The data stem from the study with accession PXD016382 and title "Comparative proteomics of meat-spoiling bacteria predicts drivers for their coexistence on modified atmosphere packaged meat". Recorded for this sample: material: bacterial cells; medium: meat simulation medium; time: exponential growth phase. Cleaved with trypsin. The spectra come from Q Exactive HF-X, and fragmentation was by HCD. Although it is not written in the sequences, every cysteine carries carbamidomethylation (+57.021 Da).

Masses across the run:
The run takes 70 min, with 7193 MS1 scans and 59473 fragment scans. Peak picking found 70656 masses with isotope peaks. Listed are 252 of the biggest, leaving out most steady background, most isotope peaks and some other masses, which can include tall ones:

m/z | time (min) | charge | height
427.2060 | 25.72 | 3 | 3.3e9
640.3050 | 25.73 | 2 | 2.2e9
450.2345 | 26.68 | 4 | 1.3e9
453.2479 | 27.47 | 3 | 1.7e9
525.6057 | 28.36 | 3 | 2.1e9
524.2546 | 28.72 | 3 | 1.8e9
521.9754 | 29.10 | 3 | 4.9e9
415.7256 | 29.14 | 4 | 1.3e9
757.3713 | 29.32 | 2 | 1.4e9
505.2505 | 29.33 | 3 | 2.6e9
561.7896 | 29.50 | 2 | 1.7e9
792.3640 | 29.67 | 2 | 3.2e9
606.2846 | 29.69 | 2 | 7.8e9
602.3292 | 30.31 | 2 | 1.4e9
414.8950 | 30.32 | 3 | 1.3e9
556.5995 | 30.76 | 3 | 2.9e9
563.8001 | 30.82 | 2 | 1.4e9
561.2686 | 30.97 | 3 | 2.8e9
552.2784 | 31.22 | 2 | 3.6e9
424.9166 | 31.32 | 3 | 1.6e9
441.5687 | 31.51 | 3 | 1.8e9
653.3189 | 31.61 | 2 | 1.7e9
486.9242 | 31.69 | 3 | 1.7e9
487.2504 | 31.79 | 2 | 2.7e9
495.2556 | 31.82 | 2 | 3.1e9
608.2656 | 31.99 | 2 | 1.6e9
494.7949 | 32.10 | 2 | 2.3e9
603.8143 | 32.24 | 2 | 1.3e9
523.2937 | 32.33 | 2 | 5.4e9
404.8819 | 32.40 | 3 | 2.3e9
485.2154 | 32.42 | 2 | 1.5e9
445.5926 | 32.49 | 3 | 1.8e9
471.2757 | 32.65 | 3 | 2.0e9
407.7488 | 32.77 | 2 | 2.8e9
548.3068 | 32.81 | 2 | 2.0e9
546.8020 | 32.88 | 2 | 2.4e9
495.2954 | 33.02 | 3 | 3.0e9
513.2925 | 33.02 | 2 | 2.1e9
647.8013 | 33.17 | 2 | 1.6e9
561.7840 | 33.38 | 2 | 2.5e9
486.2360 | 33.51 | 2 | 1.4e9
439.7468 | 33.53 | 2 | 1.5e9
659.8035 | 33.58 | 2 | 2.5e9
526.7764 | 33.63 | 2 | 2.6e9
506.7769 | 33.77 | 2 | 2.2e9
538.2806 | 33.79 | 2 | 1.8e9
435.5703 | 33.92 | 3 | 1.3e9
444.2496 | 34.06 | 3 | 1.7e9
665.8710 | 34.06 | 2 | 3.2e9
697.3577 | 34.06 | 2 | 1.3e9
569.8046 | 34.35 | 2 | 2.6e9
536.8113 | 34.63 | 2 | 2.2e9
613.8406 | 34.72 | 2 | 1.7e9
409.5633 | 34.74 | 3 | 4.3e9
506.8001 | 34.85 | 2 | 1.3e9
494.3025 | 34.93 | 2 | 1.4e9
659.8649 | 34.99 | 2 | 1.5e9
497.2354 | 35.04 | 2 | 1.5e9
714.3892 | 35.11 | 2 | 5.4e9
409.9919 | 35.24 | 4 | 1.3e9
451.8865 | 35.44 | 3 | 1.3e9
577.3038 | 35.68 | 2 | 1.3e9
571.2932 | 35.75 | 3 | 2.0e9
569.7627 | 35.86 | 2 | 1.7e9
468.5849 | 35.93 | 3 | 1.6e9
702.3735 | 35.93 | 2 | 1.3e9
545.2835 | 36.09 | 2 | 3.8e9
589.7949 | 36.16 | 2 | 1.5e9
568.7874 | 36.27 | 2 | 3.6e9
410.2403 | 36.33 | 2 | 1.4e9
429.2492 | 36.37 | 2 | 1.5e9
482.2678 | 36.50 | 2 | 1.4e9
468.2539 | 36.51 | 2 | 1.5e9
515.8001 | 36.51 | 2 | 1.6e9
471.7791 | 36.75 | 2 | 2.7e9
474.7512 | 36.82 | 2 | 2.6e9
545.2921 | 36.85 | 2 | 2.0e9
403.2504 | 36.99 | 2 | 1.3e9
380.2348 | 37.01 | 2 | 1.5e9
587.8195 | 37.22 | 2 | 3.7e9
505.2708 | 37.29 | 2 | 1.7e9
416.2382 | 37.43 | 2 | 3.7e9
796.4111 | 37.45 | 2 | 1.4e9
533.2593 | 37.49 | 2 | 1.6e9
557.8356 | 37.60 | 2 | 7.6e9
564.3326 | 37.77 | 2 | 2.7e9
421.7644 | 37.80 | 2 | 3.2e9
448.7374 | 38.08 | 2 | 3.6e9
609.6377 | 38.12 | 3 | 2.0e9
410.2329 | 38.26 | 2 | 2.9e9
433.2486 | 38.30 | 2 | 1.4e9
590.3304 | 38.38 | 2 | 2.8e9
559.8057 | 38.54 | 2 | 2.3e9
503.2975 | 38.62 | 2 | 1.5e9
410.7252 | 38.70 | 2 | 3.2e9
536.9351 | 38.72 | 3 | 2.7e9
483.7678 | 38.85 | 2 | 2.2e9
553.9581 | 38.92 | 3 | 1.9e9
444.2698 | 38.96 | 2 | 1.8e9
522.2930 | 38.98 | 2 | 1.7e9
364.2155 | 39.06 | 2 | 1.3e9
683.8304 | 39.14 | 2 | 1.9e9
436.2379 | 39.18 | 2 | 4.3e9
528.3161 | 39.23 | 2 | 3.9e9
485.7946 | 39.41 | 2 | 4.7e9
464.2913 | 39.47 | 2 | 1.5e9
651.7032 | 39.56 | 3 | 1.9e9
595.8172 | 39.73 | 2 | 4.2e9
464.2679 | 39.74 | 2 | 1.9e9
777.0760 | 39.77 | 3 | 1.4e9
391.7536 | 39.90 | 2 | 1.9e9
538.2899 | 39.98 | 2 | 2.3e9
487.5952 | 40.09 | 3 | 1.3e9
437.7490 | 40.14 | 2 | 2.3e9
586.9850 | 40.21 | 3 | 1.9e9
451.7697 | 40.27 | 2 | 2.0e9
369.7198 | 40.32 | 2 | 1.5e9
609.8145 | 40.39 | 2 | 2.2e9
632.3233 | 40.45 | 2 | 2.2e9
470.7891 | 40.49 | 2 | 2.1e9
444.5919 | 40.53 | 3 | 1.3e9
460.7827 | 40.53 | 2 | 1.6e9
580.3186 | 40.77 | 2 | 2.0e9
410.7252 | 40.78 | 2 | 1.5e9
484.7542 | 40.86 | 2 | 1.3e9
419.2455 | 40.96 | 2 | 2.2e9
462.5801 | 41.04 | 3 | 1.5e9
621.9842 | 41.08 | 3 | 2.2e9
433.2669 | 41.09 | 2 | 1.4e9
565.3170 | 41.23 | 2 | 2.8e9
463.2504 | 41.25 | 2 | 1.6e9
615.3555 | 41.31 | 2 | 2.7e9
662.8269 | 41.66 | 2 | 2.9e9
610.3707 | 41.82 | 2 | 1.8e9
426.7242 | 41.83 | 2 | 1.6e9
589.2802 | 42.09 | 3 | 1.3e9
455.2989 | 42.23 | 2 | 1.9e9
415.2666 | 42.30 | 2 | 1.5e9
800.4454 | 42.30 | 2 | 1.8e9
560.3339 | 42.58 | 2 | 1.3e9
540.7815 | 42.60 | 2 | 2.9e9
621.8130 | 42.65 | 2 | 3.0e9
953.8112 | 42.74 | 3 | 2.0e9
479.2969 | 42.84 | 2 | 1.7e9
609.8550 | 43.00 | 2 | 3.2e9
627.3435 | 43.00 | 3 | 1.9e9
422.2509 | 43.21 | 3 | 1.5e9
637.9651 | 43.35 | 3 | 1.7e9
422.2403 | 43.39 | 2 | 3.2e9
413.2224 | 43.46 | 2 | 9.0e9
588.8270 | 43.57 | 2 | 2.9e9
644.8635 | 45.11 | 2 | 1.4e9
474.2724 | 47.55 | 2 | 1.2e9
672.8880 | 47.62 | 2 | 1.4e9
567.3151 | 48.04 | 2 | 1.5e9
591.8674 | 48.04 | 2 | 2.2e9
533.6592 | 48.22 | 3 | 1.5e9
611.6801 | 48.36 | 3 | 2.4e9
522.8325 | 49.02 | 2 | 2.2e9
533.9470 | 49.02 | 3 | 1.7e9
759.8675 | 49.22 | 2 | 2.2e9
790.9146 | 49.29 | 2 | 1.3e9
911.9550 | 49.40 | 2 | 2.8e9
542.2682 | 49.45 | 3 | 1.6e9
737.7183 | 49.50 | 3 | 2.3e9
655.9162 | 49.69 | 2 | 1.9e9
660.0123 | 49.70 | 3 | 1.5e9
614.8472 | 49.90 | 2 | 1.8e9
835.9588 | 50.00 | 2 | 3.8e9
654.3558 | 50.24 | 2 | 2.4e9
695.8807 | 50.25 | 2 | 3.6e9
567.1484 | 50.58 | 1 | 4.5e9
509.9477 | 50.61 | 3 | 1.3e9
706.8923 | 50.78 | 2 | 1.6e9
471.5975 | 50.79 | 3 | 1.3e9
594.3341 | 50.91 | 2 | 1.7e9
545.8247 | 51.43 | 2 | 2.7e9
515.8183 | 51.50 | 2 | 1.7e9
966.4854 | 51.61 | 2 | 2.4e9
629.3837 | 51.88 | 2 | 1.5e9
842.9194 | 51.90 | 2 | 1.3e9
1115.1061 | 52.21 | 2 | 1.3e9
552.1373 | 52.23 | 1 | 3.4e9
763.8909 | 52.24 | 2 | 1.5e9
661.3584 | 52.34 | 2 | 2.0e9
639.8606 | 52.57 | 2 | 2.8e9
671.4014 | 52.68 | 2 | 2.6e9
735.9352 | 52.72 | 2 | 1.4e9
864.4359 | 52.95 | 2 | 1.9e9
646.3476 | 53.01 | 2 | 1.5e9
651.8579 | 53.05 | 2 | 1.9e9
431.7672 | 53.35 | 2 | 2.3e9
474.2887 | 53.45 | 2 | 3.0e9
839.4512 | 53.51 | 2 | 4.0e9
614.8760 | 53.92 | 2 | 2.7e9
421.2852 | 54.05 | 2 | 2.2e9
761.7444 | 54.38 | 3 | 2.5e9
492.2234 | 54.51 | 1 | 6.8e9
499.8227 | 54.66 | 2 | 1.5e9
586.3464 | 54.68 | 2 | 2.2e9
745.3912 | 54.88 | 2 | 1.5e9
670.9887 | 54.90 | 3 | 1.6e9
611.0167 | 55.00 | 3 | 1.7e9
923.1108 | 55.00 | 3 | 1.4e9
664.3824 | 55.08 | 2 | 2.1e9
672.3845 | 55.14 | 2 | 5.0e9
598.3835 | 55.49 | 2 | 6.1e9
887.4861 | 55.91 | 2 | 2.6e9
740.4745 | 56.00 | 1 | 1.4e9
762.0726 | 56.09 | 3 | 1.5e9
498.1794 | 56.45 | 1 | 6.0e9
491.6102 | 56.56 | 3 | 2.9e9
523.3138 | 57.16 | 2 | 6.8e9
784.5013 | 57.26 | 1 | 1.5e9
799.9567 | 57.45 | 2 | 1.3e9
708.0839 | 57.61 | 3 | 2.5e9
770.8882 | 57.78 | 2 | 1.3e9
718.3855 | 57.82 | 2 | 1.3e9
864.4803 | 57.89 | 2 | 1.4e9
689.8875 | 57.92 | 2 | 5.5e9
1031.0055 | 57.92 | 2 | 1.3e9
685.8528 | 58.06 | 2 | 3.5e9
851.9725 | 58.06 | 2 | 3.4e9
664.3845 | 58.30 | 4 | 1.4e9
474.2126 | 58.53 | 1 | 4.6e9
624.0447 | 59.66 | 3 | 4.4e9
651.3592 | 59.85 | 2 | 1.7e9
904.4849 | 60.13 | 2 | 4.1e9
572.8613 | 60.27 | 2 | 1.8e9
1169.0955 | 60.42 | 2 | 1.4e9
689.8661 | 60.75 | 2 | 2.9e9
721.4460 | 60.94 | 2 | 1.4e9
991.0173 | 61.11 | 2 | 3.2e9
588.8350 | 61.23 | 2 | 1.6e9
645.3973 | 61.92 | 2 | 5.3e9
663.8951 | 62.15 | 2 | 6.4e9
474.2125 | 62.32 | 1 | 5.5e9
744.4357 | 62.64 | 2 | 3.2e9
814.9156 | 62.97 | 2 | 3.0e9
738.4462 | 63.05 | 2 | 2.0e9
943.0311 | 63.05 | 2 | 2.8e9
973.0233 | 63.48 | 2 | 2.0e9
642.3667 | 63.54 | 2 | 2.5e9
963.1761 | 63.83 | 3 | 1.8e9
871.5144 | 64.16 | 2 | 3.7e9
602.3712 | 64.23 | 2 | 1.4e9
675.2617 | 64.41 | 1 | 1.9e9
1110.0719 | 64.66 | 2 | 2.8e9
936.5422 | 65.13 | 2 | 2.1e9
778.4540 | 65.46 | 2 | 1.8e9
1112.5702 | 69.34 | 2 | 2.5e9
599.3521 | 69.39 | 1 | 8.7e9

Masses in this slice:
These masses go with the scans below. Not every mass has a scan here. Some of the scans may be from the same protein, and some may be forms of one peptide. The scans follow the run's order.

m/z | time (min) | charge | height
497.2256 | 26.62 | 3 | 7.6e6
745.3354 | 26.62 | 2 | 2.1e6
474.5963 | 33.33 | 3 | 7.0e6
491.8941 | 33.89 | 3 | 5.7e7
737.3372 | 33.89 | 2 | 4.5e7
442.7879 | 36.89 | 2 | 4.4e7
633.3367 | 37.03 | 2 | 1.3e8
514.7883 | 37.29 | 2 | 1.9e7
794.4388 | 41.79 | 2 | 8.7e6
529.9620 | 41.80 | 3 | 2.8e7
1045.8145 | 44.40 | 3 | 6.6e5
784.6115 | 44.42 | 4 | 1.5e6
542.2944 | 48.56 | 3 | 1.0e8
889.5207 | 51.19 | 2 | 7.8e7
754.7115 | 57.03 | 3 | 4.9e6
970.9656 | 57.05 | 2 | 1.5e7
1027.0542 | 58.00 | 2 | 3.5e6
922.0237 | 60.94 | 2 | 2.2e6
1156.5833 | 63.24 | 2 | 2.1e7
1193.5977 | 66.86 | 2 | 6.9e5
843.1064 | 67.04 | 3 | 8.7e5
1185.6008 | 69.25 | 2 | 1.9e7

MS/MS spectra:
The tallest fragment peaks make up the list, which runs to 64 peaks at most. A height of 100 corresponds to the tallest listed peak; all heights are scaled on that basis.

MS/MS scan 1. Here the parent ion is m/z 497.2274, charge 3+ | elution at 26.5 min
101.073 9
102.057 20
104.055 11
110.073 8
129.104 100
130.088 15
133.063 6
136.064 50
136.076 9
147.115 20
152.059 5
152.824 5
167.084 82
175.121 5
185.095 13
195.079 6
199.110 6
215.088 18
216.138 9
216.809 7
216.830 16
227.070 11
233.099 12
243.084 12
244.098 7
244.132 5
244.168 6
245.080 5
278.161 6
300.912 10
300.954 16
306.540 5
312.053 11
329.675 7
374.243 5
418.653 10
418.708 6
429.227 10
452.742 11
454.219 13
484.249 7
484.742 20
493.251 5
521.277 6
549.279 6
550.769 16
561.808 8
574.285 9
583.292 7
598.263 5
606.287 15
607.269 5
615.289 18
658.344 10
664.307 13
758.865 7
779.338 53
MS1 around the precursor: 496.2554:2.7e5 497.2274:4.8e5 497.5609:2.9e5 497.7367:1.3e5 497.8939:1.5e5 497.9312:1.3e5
Candidate: EMEDQAQHM[Oxidation]LNK (secure)
What each peak is:
y1 147.12
y3 374.24
y4 521.28
y5 658.34
y5^2 329.68
y7^2 429.23
y8^2 493.25
y9^2 550.77
y10^2 615.29
y1-H2O 129.10
y1-NH3 130.09
y2-NH3 244.13
y8-NH3^2 484.74
y10-CH4SO^2 583.29
y10-H2O^2 606.29
b2-H2O 243.08
a1 102.06
a2 233.10
Imm-Q 101.07
Imm-M 104.06
Imm-H 110.07

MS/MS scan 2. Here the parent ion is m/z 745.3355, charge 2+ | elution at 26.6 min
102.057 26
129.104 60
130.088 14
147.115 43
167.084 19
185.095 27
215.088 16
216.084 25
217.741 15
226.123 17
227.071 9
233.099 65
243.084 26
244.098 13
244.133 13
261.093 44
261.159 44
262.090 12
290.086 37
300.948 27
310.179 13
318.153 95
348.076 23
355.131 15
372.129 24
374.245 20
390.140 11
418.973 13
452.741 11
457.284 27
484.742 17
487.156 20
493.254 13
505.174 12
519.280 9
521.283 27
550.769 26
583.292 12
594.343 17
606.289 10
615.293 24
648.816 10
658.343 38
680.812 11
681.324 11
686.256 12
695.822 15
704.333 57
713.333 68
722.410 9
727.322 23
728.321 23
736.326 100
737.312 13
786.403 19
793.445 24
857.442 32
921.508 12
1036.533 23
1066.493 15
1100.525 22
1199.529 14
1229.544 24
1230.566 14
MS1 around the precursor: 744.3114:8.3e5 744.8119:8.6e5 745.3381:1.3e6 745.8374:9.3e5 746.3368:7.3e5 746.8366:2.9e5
The same neutral mass as scan 1, in a different charge state and at about the same time. Recurring here: that scan's y1, y3, y4, y5, y8^2, y9^2 and y10^2.
Candidate: EMEDQAQHM[Oxidation]LNK (secure)
What each peak is:
y1 147.12
y2 261.16
y3 374.25
y4 521.28
y5 658.34
y6 786.40
y7 857.44
y8^2 493.25
y9 1100.53
y9^2 550.77
y10^2 615.29
y11^2 680.81
b2 261.09
b3 390.14
y1-H2O 129.10
y1-NH3 130.09
y2-NH3 244.13
y4-CH4SO 457.28
y5-CH4SO 594.34
y7-CH4SO 793.45
y8-CH4SO 921.51
y8-NH3^2 484.74
y9-CH4SO 1036.53
y10-CH4SO^2 583.29
y10-H2O^2 606.29
y11-CH4SO^2 648.82
b2-H2O 243.08
b3-H2O 372.13
b4-H2O 487.16
b6-H2O 686.26
a1 102.06
a2 233.10
precursor-CH4SO^2 713.33
precursor-H2O^2 736.33
int. DQ 244.10

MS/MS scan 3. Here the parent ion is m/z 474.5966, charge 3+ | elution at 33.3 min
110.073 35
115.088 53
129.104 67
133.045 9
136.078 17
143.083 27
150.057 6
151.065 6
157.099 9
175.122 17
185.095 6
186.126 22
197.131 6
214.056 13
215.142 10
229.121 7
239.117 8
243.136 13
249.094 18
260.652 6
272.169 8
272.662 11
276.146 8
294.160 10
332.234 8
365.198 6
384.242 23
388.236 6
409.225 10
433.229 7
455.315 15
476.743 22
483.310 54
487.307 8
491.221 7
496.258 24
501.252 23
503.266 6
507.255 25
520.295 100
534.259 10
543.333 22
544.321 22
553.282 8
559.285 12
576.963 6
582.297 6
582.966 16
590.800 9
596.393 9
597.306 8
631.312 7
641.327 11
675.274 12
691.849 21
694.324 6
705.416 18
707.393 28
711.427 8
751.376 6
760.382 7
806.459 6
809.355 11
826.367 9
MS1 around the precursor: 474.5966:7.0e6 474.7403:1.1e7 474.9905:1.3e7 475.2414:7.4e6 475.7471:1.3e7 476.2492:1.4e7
Candidate: RGAVVIDNTSAYR (secure)
What each peak is:
y1 175.12
y3 409.23
y4 496.26
y5 597.31
y7 826.37
b4 384.24
b5 483.31
b6 596.39
b7 711.43
y6-NH3 694.32
y7-NH3 809.36
a5 455.32
Imm-Y 136.08
Further peaks fit a co-eluting peptide: AAVGYVVNR/2 at m/z 474.77, with b2 143.08, y3 388.24, y4 487.31, y6 707.39, y7 806.46

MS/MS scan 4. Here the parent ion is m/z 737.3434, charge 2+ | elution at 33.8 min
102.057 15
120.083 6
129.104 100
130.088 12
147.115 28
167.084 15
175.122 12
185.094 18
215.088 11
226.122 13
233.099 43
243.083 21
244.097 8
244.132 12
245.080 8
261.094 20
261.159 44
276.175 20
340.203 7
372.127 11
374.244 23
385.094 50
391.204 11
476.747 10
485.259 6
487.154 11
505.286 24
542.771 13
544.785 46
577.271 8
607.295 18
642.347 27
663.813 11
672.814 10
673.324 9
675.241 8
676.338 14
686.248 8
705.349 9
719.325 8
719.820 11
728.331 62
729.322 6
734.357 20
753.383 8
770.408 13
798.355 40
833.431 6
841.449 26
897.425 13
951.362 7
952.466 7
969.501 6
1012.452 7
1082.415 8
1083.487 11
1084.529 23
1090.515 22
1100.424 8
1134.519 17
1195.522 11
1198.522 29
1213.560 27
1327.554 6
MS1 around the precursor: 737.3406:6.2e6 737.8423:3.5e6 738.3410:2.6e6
Against scan 2, the neutral mass is about 15.98 Da lighter. Recurring here: that scan's b2, y1, y2 and y3. Moved by the same mass, divided by the ion's charge: that scan's y4 to 505.29, y5 to 642.35, y6 to 770.41, y7 to 841.45, y8^2 to 485.26.
Candidate: EMEDQAQHMLNK (probable)
What each peak is:
y1 147.12
y2 261.16
y3 374.24
y4 505.29
y5 642.35
y6 770.41
y7 841.45
y8 969.50
y8^2 485.26
y9 1084.53
y9^2 542.77
y10^2 607.30
y11^2 672.81
b2 261.09
b9 1100.42
b11 1327.55
y1-H2O 129.10
y1-NH3 130.09
y2-NH3 244.13
y6-NH3 753.38
y8-NH3^2 476.75
y11-H2O^2 663.81
b2-H2O 243.08
b3-H2O 372.13
b4-H2O 487.15
b6-H2O 686.25
b9-H2O 1082.42
a1 102.06
a2 233.10
precursor-H2O^2 728.33
int. DQ 244.10
int. ED 245.08
Further peaks fit a co-eluting peptide: FKDADVPM[Oxidation]TYDR/2 at m/z 737.35, with y1 175.12, b2 276.18, b3 391.20, b5 577.27, b6 676.34, y6 798.36, y7 897.43, y8 1012.45, y9 1083.49, y10 1198.52

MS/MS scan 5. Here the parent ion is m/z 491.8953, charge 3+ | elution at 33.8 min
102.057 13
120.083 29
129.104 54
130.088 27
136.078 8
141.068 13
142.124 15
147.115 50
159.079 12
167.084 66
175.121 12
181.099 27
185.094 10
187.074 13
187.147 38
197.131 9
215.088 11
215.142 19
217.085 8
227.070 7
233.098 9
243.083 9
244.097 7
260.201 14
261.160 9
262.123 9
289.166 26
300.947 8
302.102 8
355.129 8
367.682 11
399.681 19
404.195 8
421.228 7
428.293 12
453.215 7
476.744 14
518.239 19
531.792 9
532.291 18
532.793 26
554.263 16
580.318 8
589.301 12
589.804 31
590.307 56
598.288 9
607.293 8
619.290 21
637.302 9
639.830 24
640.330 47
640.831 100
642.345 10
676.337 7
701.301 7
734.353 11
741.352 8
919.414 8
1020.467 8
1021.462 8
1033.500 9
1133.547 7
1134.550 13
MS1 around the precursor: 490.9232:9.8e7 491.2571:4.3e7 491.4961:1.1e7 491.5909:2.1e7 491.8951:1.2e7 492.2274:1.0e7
The same neutral mass as scan 4, in a different charge state and at about the same time. Shared peaks include that scan's y1, y2, y5 and y10^2.
Candidate: EMEDQAQHMLNK (probable)
What each peak is:
y1 147.12
y2 261.16
y5 642.35
y7^2 421.23
y10^2 607.29
y1-H2O 129.10
y1-NH3 130.09
y8-NH3^2 476.74
y10-H2O^2 598.29
b2-H2O 243.08
a1 102.06
a2 233.10
Further peaks fit a co-eluting peptide: FKDADVPM[Oxidation]TYDR/3 at m/z 491.90, with y1 175.12, y3 453.22, y4 554.26, b6 676.34, y5 701.30

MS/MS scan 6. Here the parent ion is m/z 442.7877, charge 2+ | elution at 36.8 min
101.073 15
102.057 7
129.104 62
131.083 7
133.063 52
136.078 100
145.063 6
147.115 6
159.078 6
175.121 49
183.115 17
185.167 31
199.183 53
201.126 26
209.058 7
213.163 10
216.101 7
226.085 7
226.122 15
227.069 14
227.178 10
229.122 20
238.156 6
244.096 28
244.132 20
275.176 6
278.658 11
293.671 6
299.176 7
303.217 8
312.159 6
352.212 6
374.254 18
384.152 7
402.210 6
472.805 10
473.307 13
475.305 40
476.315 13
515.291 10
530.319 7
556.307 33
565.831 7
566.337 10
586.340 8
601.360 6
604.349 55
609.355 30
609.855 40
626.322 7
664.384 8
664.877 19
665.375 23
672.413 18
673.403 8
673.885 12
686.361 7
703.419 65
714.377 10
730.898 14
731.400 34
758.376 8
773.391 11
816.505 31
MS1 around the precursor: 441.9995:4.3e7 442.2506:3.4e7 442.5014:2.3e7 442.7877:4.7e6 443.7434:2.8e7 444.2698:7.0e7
Candidate: LVANLVQK (probable)
What each peak is:
y1 147.12
y2 275.18
y6 672.41
b2 213.16
y1-H2O 129.10
a2 185.17
Imm-Q 101.07

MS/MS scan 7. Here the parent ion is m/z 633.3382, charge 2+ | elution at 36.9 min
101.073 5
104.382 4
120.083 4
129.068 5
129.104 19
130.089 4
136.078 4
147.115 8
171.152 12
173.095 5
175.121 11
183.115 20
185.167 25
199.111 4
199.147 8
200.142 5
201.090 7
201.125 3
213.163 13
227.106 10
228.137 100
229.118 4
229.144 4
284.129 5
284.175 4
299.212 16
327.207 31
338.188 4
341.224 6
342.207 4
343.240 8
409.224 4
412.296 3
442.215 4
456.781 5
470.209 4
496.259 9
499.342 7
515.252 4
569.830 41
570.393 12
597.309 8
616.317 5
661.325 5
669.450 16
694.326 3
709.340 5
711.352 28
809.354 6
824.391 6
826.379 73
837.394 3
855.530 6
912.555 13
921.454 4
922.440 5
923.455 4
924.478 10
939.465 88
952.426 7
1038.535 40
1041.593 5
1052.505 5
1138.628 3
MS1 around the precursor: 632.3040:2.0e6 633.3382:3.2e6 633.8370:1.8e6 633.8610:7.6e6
Relative to scan 3, this peptide measures about 156.11 Da lighter. Shared peaks include that scan's y1, y3, y4, y5 and y7. Shifted by that mass: scan 3's b4 to 228.14 (b3 here), b5 to 327.21 (b4 here).
Candidate: GAVVIDNTSAYR (secure)
What each peak is:
y1 175.12
y2 338.19
y3 409.22
y4 496.26
y5 597.31
y6 711.35
y7 826.38
y8 939.47
y9 1038.54
b2 129.07
b3 228.14
b4 327.21
y6-NH3 694.33
y7-NH3 809.35
y8-H2O 921.45
y8-NH3 922.44
a2 101.07
a3 200.14
a4 299.21
int. VV-CO 171.15
int. VI-CO 185.17
int. VV 199.15
int. VI 213.16
Imm-Y 136.08
Further peaks fit a co-eluting peptide: GAPEGWVAPVKR/2 at m/z 633.86, with y4 499.34, y6 669.45, y7 855.53, y8 912.56, y9 1041.59

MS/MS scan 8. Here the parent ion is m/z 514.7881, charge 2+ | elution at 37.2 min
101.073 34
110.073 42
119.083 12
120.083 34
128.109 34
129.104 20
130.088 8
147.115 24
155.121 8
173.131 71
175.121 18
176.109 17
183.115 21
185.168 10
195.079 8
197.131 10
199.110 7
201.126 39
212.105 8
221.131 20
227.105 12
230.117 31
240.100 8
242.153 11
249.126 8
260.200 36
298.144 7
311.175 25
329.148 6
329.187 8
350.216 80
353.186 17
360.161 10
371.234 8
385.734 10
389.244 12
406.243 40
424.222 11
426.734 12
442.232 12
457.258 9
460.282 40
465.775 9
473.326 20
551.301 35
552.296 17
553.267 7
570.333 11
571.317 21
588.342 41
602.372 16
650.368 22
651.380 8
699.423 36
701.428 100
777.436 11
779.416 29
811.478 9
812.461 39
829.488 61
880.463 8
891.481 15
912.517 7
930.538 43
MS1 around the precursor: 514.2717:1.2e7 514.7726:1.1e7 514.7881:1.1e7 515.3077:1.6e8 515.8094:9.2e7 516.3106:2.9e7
Candidate: [Gln->pyro-Glu]-QFAPEAVKR (probable)
What each peak is:
y1 175.12
y4 473.33
y5 602.37
y6 699.42
y6^2 350.22
y7^2 385.73
Imm-Q 101.07
Imm-F 120.08
Further peaks fit a co-eluting peptide: FTEVGYVGR/2 at m/z 514.27, with b2 249.13, y5 551.30, y6 650.37, y7 779.42, y8 880.46

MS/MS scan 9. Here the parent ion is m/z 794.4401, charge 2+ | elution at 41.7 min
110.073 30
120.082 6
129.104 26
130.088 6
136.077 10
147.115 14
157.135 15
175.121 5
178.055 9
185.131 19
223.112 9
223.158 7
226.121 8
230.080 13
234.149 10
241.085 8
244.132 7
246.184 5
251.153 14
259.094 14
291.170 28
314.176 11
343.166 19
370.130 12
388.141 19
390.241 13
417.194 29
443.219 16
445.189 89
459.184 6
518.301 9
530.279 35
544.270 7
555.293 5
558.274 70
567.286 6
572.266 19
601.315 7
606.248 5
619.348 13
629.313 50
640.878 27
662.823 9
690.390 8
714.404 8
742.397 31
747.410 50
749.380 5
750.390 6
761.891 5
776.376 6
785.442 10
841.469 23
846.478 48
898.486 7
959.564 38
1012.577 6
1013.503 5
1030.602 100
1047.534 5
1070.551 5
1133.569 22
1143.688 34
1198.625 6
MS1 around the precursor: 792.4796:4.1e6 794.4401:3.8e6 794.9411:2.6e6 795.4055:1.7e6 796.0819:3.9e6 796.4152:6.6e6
Candidate: SGYHIAIVGATGAVGSK (secure)
What each peak is:
y1 147.12
y2 234.15
y3 291.17
y4 390.24
y6 518.30
y7 619.35
y8 690.39
y9 747.41
y10 846.48
y11 959.56
y12 1030.60
y13 1143.69
y14^2 640.88
b4 445.19
b5 558.27
b6 629.31
b7 742.40
b8 841.47
b9 898.49
y1-H2O 129.10
y1-NH3 130.09
b12-H2O^2 555.29
a4 417.19
a5 530.28
a6 601.32
a7 714.40
int. IA-CO 157.14
int. IA 185.13
int. HI-CO 223.16
int. VGS-H2O 226.12
int. VGS 244.13
int. HI 251.15
Imm-H 110.07
Imm-Y 136.08

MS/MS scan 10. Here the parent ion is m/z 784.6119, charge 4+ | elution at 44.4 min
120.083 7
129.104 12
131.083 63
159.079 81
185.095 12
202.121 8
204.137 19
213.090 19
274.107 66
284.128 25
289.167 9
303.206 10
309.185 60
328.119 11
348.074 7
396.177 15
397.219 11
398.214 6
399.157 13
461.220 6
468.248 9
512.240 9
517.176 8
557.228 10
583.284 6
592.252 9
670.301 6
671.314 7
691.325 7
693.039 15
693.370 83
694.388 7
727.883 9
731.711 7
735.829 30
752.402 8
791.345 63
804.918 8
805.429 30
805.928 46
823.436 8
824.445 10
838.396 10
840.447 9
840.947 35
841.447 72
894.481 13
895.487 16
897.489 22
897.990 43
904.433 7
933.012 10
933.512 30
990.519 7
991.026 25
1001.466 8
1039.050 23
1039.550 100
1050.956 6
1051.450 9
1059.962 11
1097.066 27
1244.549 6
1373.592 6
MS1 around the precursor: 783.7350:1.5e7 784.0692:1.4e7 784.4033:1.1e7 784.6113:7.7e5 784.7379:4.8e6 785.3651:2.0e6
Candidate: EMEDQAQHMLNKEGYEANILPCSGDQK (uncertain)
What each peak is:
y7 791.35
y7^2 396.18
y8 904.43
b18^2 1059.96
y1-H2O 129.10
b18-H2O^2 1050.96
b18-NH3^2 1051.45
Further peaks fit a co-eluting peptide: SADPDALAGVDTDKVAAYQSAVGK/3 at m/z 783.73, with b2 159.08, y2 204.14, b3 274.11, y3 303.21, b6 557.23, y7 752.40, y9 894.48

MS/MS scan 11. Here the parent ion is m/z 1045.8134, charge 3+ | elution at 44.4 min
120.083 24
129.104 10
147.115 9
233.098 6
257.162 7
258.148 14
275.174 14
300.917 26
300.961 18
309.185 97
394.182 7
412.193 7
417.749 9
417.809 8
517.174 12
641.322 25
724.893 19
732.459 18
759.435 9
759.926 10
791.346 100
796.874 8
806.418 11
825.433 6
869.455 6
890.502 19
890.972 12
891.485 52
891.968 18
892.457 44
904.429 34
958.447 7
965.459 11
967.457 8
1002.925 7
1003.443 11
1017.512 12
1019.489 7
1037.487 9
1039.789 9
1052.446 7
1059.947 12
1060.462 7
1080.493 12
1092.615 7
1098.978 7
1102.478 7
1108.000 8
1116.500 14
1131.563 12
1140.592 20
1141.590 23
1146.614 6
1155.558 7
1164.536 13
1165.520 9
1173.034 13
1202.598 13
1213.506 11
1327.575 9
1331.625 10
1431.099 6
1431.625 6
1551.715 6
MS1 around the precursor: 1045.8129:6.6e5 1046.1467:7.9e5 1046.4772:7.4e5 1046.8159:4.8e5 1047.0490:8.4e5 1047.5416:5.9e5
Candidate: EMEDQAQHMLNKEGYEANILPCSGDQK (probable)
What each peak is:
y1 147.12
y2 275.17
y7 791.35
y8 904.43
y9 1017.51
y10 1131.56
y11 1202.60
y12 1331.63
y14 1551.72
b10 1213.51
b11 1327.58
b17^2 1002.93
b18^2 1059.95
b19^2 1116.50
b20^2 1173.03
b25^2 1431.10
y1-H2O 129.10
y2-H2O 257.16
y2-NH3 258.15
b19-NH3^2 1108.00
b20-NH3^2 1164.54
a2 233.10
precursor-H2O^3 1039.79
int. PCSGD 517.17

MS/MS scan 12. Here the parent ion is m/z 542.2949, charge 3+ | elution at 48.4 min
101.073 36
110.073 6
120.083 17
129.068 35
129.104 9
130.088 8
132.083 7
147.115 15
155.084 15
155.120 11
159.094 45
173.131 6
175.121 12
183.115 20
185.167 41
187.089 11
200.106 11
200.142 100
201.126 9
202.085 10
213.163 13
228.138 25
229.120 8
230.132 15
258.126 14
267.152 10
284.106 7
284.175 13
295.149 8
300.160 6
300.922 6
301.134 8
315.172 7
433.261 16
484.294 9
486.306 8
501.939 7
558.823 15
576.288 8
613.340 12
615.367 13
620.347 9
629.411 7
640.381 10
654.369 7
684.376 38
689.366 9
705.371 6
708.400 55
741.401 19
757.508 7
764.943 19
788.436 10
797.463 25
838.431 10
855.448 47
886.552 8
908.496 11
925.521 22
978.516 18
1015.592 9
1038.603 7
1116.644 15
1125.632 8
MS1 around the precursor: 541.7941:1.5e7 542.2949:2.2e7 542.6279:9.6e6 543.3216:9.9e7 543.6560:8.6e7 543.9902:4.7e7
Candidate: GAAWNSIQIAESLHK (secure)
What each peak is:
y1 147.12
y2 284.18
y4 484.29
y5 613.34
y6 684.38
y7 797.46
y8 925.52
y9 1038.60
y10 1125.63
y11^2 620.35
b2 129.07
b3 200.11
y1-H2O 129.10
y1-NH3 130.09
y2-NH3 267.15
y8-NH3 908.50
a2 101.07
int. NSI 315.17
Imm-H 110.07
Imm-W 159.09

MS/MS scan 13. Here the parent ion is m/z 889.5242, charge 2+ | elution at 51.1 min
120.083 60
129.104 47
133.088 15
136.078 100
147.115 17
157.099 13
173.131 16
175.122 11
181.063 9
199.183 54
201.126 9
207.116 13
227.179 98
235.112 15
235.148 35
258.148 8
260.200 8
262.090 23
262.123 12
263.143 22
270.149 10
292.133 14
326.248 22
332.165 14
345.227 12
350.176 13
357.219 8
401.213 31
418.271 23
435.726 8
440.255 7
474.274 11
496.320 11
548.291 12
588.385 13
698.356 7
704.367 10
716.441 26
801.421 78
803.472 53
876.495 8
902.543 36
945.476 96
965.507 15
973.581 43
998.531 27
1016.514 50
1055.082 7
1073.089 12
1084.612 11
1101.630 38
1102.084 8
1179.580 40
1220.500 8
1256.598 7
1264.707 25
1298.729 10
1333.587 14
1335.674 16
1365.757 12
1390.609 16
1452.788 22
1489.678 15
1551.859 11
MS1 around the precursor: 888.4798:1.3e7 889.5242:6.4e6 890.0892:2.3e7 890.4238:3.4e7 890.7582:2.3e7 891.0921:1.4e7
Candidate: IIVSTYQAVSGAGISAIK (probable)
What each peak is:
y1 147.12
y2 260.20
y4 418.27
y6 588.39
y8 716.44
y9 803.47
y10 902.54
y11 973.58
y13 1264.71
y14 1365.76
y15 1452.79
y16 1551.86
b2 227.18
b3 326.25
b8 876.50
y1-H2O 129.10
y12-NH3 1084.61
b5-H2O 496.32
a2 199.18
int. IS-CO 173.13
int. IS 201.13
int. AVS 258.15
int. YQ 292.13
Imm-Y 136.08
Further peaks fit a co-eluting peptide: GVFNEEDEHYLGVYAGSPTEEGLR/3 at m/z 890.09, with b2 157.10, y1 175.12, y3 345.23, y4 474.27, y6 704.37, y7 801.42, y9 945.48, y10 1016.51, y11 1179.58, b10 1220.50, b11 1333.59, y13 1335.67, b12 1390.61, b13 1489.68

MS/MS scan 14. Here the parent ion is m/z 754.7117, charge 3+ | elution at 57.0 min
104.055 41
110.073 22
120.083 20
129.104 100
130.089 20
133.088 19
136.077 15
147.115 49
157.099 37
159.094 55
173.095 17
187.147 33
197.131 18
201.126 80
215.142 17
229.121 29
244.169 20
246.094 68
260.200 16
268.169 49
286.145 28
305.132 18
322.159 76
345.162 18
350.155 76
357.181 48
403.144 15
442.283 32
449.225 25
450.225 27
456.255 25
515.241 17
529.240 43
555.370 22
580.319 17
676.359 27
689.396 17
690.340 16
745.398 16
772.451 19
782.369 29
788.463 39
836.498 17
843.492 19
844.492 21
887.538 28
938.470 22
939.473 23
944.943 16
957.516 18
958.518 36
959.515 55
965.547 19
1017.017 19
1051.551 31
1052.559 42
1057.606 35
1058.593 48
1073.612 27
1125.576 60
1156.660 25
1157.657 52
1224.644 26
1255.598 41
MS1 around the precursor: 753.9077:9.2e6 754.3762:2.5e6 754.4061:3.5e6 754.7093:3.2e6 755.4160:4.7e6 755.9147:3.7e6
Candidate: DLDEDKGFHMWVVSDNLLK at M+1 (secure)
What each peak is:
y1 147.12
y2 260.20
y3^2 187.15
y4^2 244.17
y6 689.40
y7 788.46
y8 887.54
y9 1073.61
y17^2 1017.02
b2 229.12
b9^2 529.24
y1-H2O 129.10
y1-NH3 130.09
a2 201.13
Imm-M 104.06
Imm-H 110.07
Imm-F 120.08
Imm-W 159.09

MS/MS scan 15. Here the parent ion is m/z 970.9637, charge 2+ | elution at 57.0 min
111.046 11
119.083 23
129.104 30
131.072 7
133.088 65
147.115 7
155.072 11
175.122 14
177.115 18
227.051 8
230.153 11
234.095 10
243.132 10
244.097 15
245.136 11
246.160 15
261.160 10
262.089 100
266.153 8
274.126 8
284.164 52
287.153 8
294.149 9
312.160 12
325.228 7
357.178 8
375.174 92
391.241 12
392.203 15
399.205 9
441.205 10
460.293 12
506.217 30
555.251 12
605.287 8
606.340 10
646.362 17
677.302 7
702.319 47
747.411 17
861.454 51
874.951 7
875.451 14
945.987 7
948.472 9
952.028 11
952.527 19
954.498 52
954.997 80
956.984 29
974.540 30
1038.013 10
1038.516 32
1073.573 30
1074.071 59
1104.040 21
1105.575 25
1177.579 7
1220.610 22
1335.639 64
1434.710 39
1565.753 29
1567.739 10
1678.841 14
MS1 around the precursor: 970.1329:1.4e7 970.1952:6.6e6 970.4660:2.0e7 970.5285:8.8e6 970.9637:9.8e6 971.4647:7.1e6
Candidate: TCIMVDDMINTGETLAR at M+1 (secure)
What each peak is:
y1 175.12
y2 246.16
y4 460.29
y6 646.36
y7 747.41
y8 861.45
y9 974.54
y10 1105.58
y11 1220.61
y12 1335.64
y13 1434.71
y14 1565.75
y15 1678.84
b2 262.09
b3 375.17
b4 506.22
b5 605.29
a2 234.10
int. IM 245.14
int. CI 274.13

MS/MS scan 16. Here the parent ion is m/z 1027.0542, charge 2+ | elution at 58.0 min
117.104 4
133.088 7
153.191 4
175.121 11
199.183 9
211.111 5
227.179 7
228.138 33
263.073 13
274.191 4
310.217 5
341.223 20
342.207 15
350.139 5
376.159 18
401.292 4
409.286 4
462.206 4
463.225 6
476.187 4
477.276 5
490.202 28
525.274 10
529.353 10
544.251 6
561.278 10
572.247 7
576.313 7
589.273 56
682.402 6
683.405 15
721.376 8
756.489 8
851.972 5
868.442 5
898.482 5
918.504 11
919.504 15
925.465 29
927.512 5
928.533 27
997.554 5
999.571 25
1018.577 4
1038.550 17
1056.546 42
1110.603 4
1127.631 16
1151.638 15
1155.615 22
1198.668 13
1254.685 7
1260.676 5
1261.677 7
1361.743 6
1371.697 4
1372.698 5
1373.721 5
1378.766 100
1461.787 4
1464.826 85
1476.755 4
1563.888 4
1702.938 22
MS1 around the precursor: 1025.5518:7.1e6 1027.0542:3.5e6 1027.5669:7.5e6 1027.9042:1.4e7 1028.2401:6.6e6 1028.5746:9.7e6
Candidate: M[Oxidation]DLNVPLVVPEVNEEALR (probable)
What each peak is:
y1 175.12
y9 1056.55
y10 1155.62
y11 1254.69
y13 1464.83
y14 1563.89
b2 263.07
b3 376.16
b4 490.20
b5 589.27
b8 898.48
b9 997.55
b5-CH4SO 525.27
b5-NH3 572.25
a4 462.21
a5 561.28
int. VPL 310.22
int. VPLV 409.29

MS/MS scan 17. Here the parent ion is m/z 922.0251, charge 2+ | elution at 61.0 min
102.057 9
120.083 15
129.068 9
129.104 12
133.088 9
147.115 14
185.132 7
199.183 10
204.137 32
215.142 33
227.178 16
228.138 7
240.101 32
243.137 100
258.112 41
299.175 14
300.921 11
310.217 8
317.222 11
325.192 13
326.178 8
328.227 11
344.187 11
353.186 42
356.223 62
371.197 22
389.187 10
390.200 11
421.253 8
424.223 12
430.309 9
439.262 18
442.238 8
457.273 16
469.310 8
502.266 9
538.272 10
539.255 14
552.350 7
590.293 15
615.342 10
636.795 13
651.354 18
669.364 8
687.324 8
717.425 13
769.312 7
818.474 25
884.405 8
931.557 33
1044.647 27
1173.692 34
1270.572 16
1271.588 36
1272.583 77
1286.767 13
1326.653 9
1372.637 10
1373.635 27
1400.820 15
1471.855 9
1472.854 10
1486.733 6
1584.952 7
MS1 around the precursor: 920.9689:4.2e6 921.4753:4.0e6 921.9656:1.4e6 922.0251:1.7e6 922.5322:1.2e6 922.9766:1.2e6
Candidate: EQLANLEIITSAELIGK at M+1 (secure)
What each peak is:
y1 147.12
y2 204.14
y3 317.22
y4 430.31
y7 717.43
y8 818.47
y9 931.56
y10 1044.65
y11 1173.69
y12 1286.77
y13 1400.82
y14 1471.86
y15 1584.95
b2 258.11
b3 371.20
b4 442.24
b6 669.36
y1-H2O 129.10
y9-H2O^2 457.27
b2-H2O 240.10
b3-H2O 353.19
b4-H2O 424.22
b5-H2O 538.27
b5-NH3 539.26
b6-H2O 651.35
a1 102.06
int. LA 185.13
int. II-CO 199.18
int. IT 215.14
int. II 227.18
int. NL 228.14
int. LE 243.14
int. LAN 299.18
int. IIT-H2O 310.22
int. IIT 328.23
int. LEI 356.22
int. LEII 469.31
y14 M+1 1472.85

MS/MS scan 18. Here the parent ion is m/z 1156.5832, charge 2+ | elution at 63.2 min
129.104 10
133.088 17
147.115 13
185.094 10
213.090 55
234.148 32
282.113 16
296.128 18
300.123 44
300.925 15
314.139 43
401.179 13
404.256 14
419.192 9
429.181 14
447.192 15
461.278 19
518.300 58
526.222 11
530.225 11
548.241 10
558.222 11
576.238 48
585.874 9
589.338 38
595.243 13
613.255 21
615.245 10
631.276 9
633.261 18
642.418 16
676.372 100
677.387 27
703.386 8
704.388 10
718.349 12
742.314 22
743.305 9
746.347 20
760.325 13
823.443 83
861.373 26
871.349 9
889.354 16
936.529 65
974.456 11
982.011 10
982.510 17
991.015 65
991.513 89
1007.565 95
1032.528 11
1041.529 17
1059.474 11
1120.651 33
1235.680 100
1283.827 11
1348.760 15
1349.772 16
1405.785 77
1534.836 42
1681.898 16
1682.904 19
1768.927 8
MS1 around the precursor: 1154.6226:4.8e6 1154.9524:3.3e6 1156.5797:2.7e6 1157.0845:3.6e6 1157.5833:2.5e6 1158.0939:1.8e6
Candidate: ETTPDSFEGIDIALFSAGGGISK (secure)
What each peak is:
y1 147.12
y2 234.15
y4 404.26
y5 461.28
y6 518.30
y7 589.34
y8 676.37
y9 823.44
y10 936.53
y11 1007.57
y12 1120.65
y13 1235.68
y14 1348.76
y15 1405.79
y16 1534.84
y17 1681.90
y18 1768.93
y20^2 991.02
y21^2 1041.53
y1-H2O 129.10
y20-H2O^2 982.01
y21-H2O^2 1032.53
b2-H2O 213.09
b3-H2O 314.14
b5-H2O 526.22
b6-H2O 613.26
b7-H2O 760.33
b10-H2O 1059.47
int. PDS-H2O 282.11
int. PDS 300.12
int. PDSF 447.19
int. PDSFE 576.24
int. PDSFEG 633.26
y20-H2O^2 M+1 982.51
y20^2 M+1 991.51
y14 M+1 1349.77
y17 M+1 1682.90

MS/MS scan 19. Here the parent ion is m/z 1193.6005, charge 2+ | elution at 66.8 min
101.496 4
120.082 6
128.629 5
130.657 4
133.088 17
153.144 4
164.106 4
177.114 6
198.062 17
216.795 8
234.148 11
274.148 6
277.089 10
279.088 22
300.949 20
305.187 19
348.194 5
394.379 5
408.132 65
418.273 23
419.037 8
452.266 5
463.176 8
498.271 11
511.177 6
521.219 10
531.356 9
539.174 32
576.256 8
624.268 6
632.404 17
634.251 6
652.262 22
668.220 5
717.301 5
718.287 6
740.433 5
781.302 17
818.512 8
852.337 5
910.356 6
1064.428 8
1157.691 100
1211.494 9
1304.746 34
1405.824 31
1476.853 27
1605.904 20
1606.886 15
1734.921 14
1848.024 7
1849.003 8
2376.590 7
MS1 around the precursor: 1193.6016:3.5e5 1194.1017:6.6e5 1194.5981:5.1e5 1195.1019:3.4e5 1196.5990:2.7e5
Candidate: M[Oxidation]MEMLEEATFPIESVTLLASK (favoured) / MM[Oxidation]EMLEEATFPIESVTLLASK (outside chance)
Localization is not certain.
What each peak is for the leading candidate:
y2 234.15
y3 305.19
y4 418.27
y5 531.36
y6 632.40
y8 818.51
y11 1157.69
y12 1304.75
y13 1405.82
y14 1476.85
y15 1605.90
y16 1734.92
y17 1848.02
b2 279.09
b3 408.13
b4 539.17
b5 652.26
b6 781.30
b7 910.36
b5-H2O 634.25
b6-CH4SO 717.30
b9-H2O 1064.43
b10-H2O 1211.49
a4 511.18
a5 624.27
Imm-F 120.08

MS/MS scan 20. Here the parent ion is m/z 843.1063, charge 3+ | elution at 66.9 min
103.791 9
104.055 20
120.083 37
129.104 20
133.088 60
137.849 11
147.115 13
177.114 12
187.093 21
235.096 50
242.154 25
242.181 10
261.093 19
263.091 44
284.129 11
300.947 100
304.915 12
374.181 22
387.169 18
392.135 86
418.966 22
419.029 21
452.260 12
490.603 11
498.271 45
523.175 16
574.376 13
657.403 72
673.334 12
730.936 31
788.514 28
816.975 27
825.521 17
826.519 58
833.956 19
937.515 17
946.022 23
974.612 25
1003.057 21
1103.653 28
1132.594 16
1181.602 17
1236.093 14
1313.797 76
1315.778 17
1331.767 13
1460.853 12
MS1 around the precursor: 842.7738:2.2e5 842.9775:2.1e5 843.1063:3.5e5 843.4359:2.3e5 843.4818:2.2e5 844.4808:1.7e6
Candidate: MMEMLEEATFPIESVTLLASKR at M+1 (secure)
What each peak is:
y5 574.38
y7 788.51
y9 974.61
y10 1103.65
y12 1313.80
y12^2 657.40
y13 1460.85
y13^2 730.94
y15^2 816.98
y17^2 946.02
y20^2 1132.59
b2 263.09
b3 392.14
b4 523.18
y17-NH3^2 937.52
a2 235.10
int. ME 261.09
int. EML 374.18
Imm-M 104.06
Imm-F 120.08

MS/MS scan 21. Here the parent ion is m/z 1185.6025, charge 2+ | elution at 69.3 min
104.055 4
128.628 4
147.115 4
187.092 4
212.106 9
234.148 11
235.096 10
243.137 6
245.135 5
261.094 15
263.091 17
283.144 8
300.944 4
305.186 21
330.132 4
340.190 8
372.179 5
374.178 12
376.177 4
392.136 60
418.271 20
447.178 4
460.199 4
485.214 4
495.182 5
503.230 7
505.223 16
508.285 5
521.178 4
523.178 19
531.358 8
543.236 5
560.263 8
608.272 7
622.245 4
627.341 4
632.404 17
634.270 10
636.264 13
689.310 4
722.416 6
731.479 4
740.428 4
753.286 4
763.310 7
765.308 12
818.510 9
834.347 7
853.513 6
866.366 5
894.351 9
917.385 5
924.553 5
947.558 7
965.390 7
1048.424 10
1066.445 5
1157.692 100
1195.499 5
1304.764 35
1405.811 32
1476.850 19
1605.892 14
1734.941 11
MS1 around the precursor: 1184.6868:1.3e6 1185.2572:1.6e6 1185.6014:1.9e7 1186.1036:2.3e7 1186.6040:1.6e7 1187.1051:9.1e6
Candidate: MMEMLEEATFPIESVTLLASK (secure)
What each peak is:
y1 147.12
y2 234.15
y3 305.19
y4 418.27
y5 531.36
y6 632.40
y7 731.48
y8 818.51
y9 947.56
y11 1157.69
y12 1304.76
y13 1405.81
y14 1476.85
y15 1605.89
y16 1734.94
b2 263.09
b3 392.14
b4 523.18
b5 636.26
b6 765.31
b7 894.35
b8 965.39
b9 1066.45
b9-H2O 1048.42
b10-H2O 1195.50
a2 235.10
a4 495.18
a5 608.27
int. LE 243.14
int. ML 245.14
int. ME 261.09
int. EEA 330.13
int. PIE 340.19
int. LEE 372.18
int. EML 374.18
int. MEML 505.22
int. PIESVT 627.34
Imm-M 104.06

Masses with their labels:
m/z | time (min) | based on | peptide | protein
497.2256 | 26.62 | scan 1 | EMEDQAQHM[Oxidation]LNK | asd
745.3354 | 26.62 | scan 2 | EMEDQAQHM[Oxidation]LNK | asd
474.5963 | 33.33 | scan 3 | RGAVVIDNTSAYR | asd
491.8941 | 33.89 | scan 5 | EMEDQAQHMLNK | asd
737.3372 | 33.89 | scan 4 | EMEDQAQHMLNK | asd
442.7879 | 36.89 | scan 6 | LVANLVQK | prs
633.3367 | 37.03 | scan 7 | GAVVIDNTSAYR | asd
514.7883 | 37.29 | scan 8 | [Gln->pyro-Glu]-QFAPEAVKR | asd
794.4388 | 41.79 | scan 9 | SGYHIAIVGATGAVGSK | asd
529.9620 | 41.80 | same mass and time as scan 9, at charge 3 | SGYHIAIVGATGAVGSK | asd
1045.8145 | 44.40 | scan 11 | EMEDQAQHMLNKEGYEANILPCSGDQK | asd
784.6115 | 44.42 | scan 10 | EMEDQAQHMLNKEGYEANILPCSGDQK (uncertain) | asd, if the peptide is right
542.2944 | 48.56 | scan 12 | GAAWNSIQIAESLHK | asd
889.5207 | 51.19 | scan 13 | IIVSTYQAVSGAGISAIK | asd
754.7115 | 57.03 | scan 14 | DLDEDKGFHMWVVSDNLLK at M+1 | asd
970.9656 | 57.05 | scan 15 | TCIMVDDMINTGETLAR at M+1 | prs
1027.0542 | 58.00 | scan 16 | M[Oxidation]DLNVPLVVPEVNEEALR | asd
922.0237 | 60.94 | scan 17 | EQLANLEIITSAELIGK at M+1 | prs
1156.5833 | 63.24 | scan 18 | ETTPDSFEGIDIALFSAGGGISK | asd
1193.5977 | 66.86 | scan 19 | M[Oxidation]MEMLEEATFPIESVTLLASK (site uncertain) | asd
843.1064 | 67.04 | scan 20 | MMEMLEEATFPIESVTLLASKR at M+1 | asd
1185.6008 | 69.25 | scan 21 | MMEMLEEATFPIESVTLLASK | asd

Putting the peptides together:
- Scans 1, 2, 3, 4, 5, 7, 8, 9, 11, 12, 13, 14, 16, 18, 19, 20 and 21: 13 peptides of Aspartate-semialdehyde dehydrogenase (asd, A0AAW8R7L7). These scans cover residues 2-40, 57-118, 150-194 and 308-341 of its 347 residues. Scan 10 may belong here too.
- Scans 6, 15 and 17: 3 peptides of Putative ribose-phosphate pyrophosphokinase (prs, A0A5F0N4F1). These scans cover residues 117-124, 220-236 and 286-302 of its 319 residues.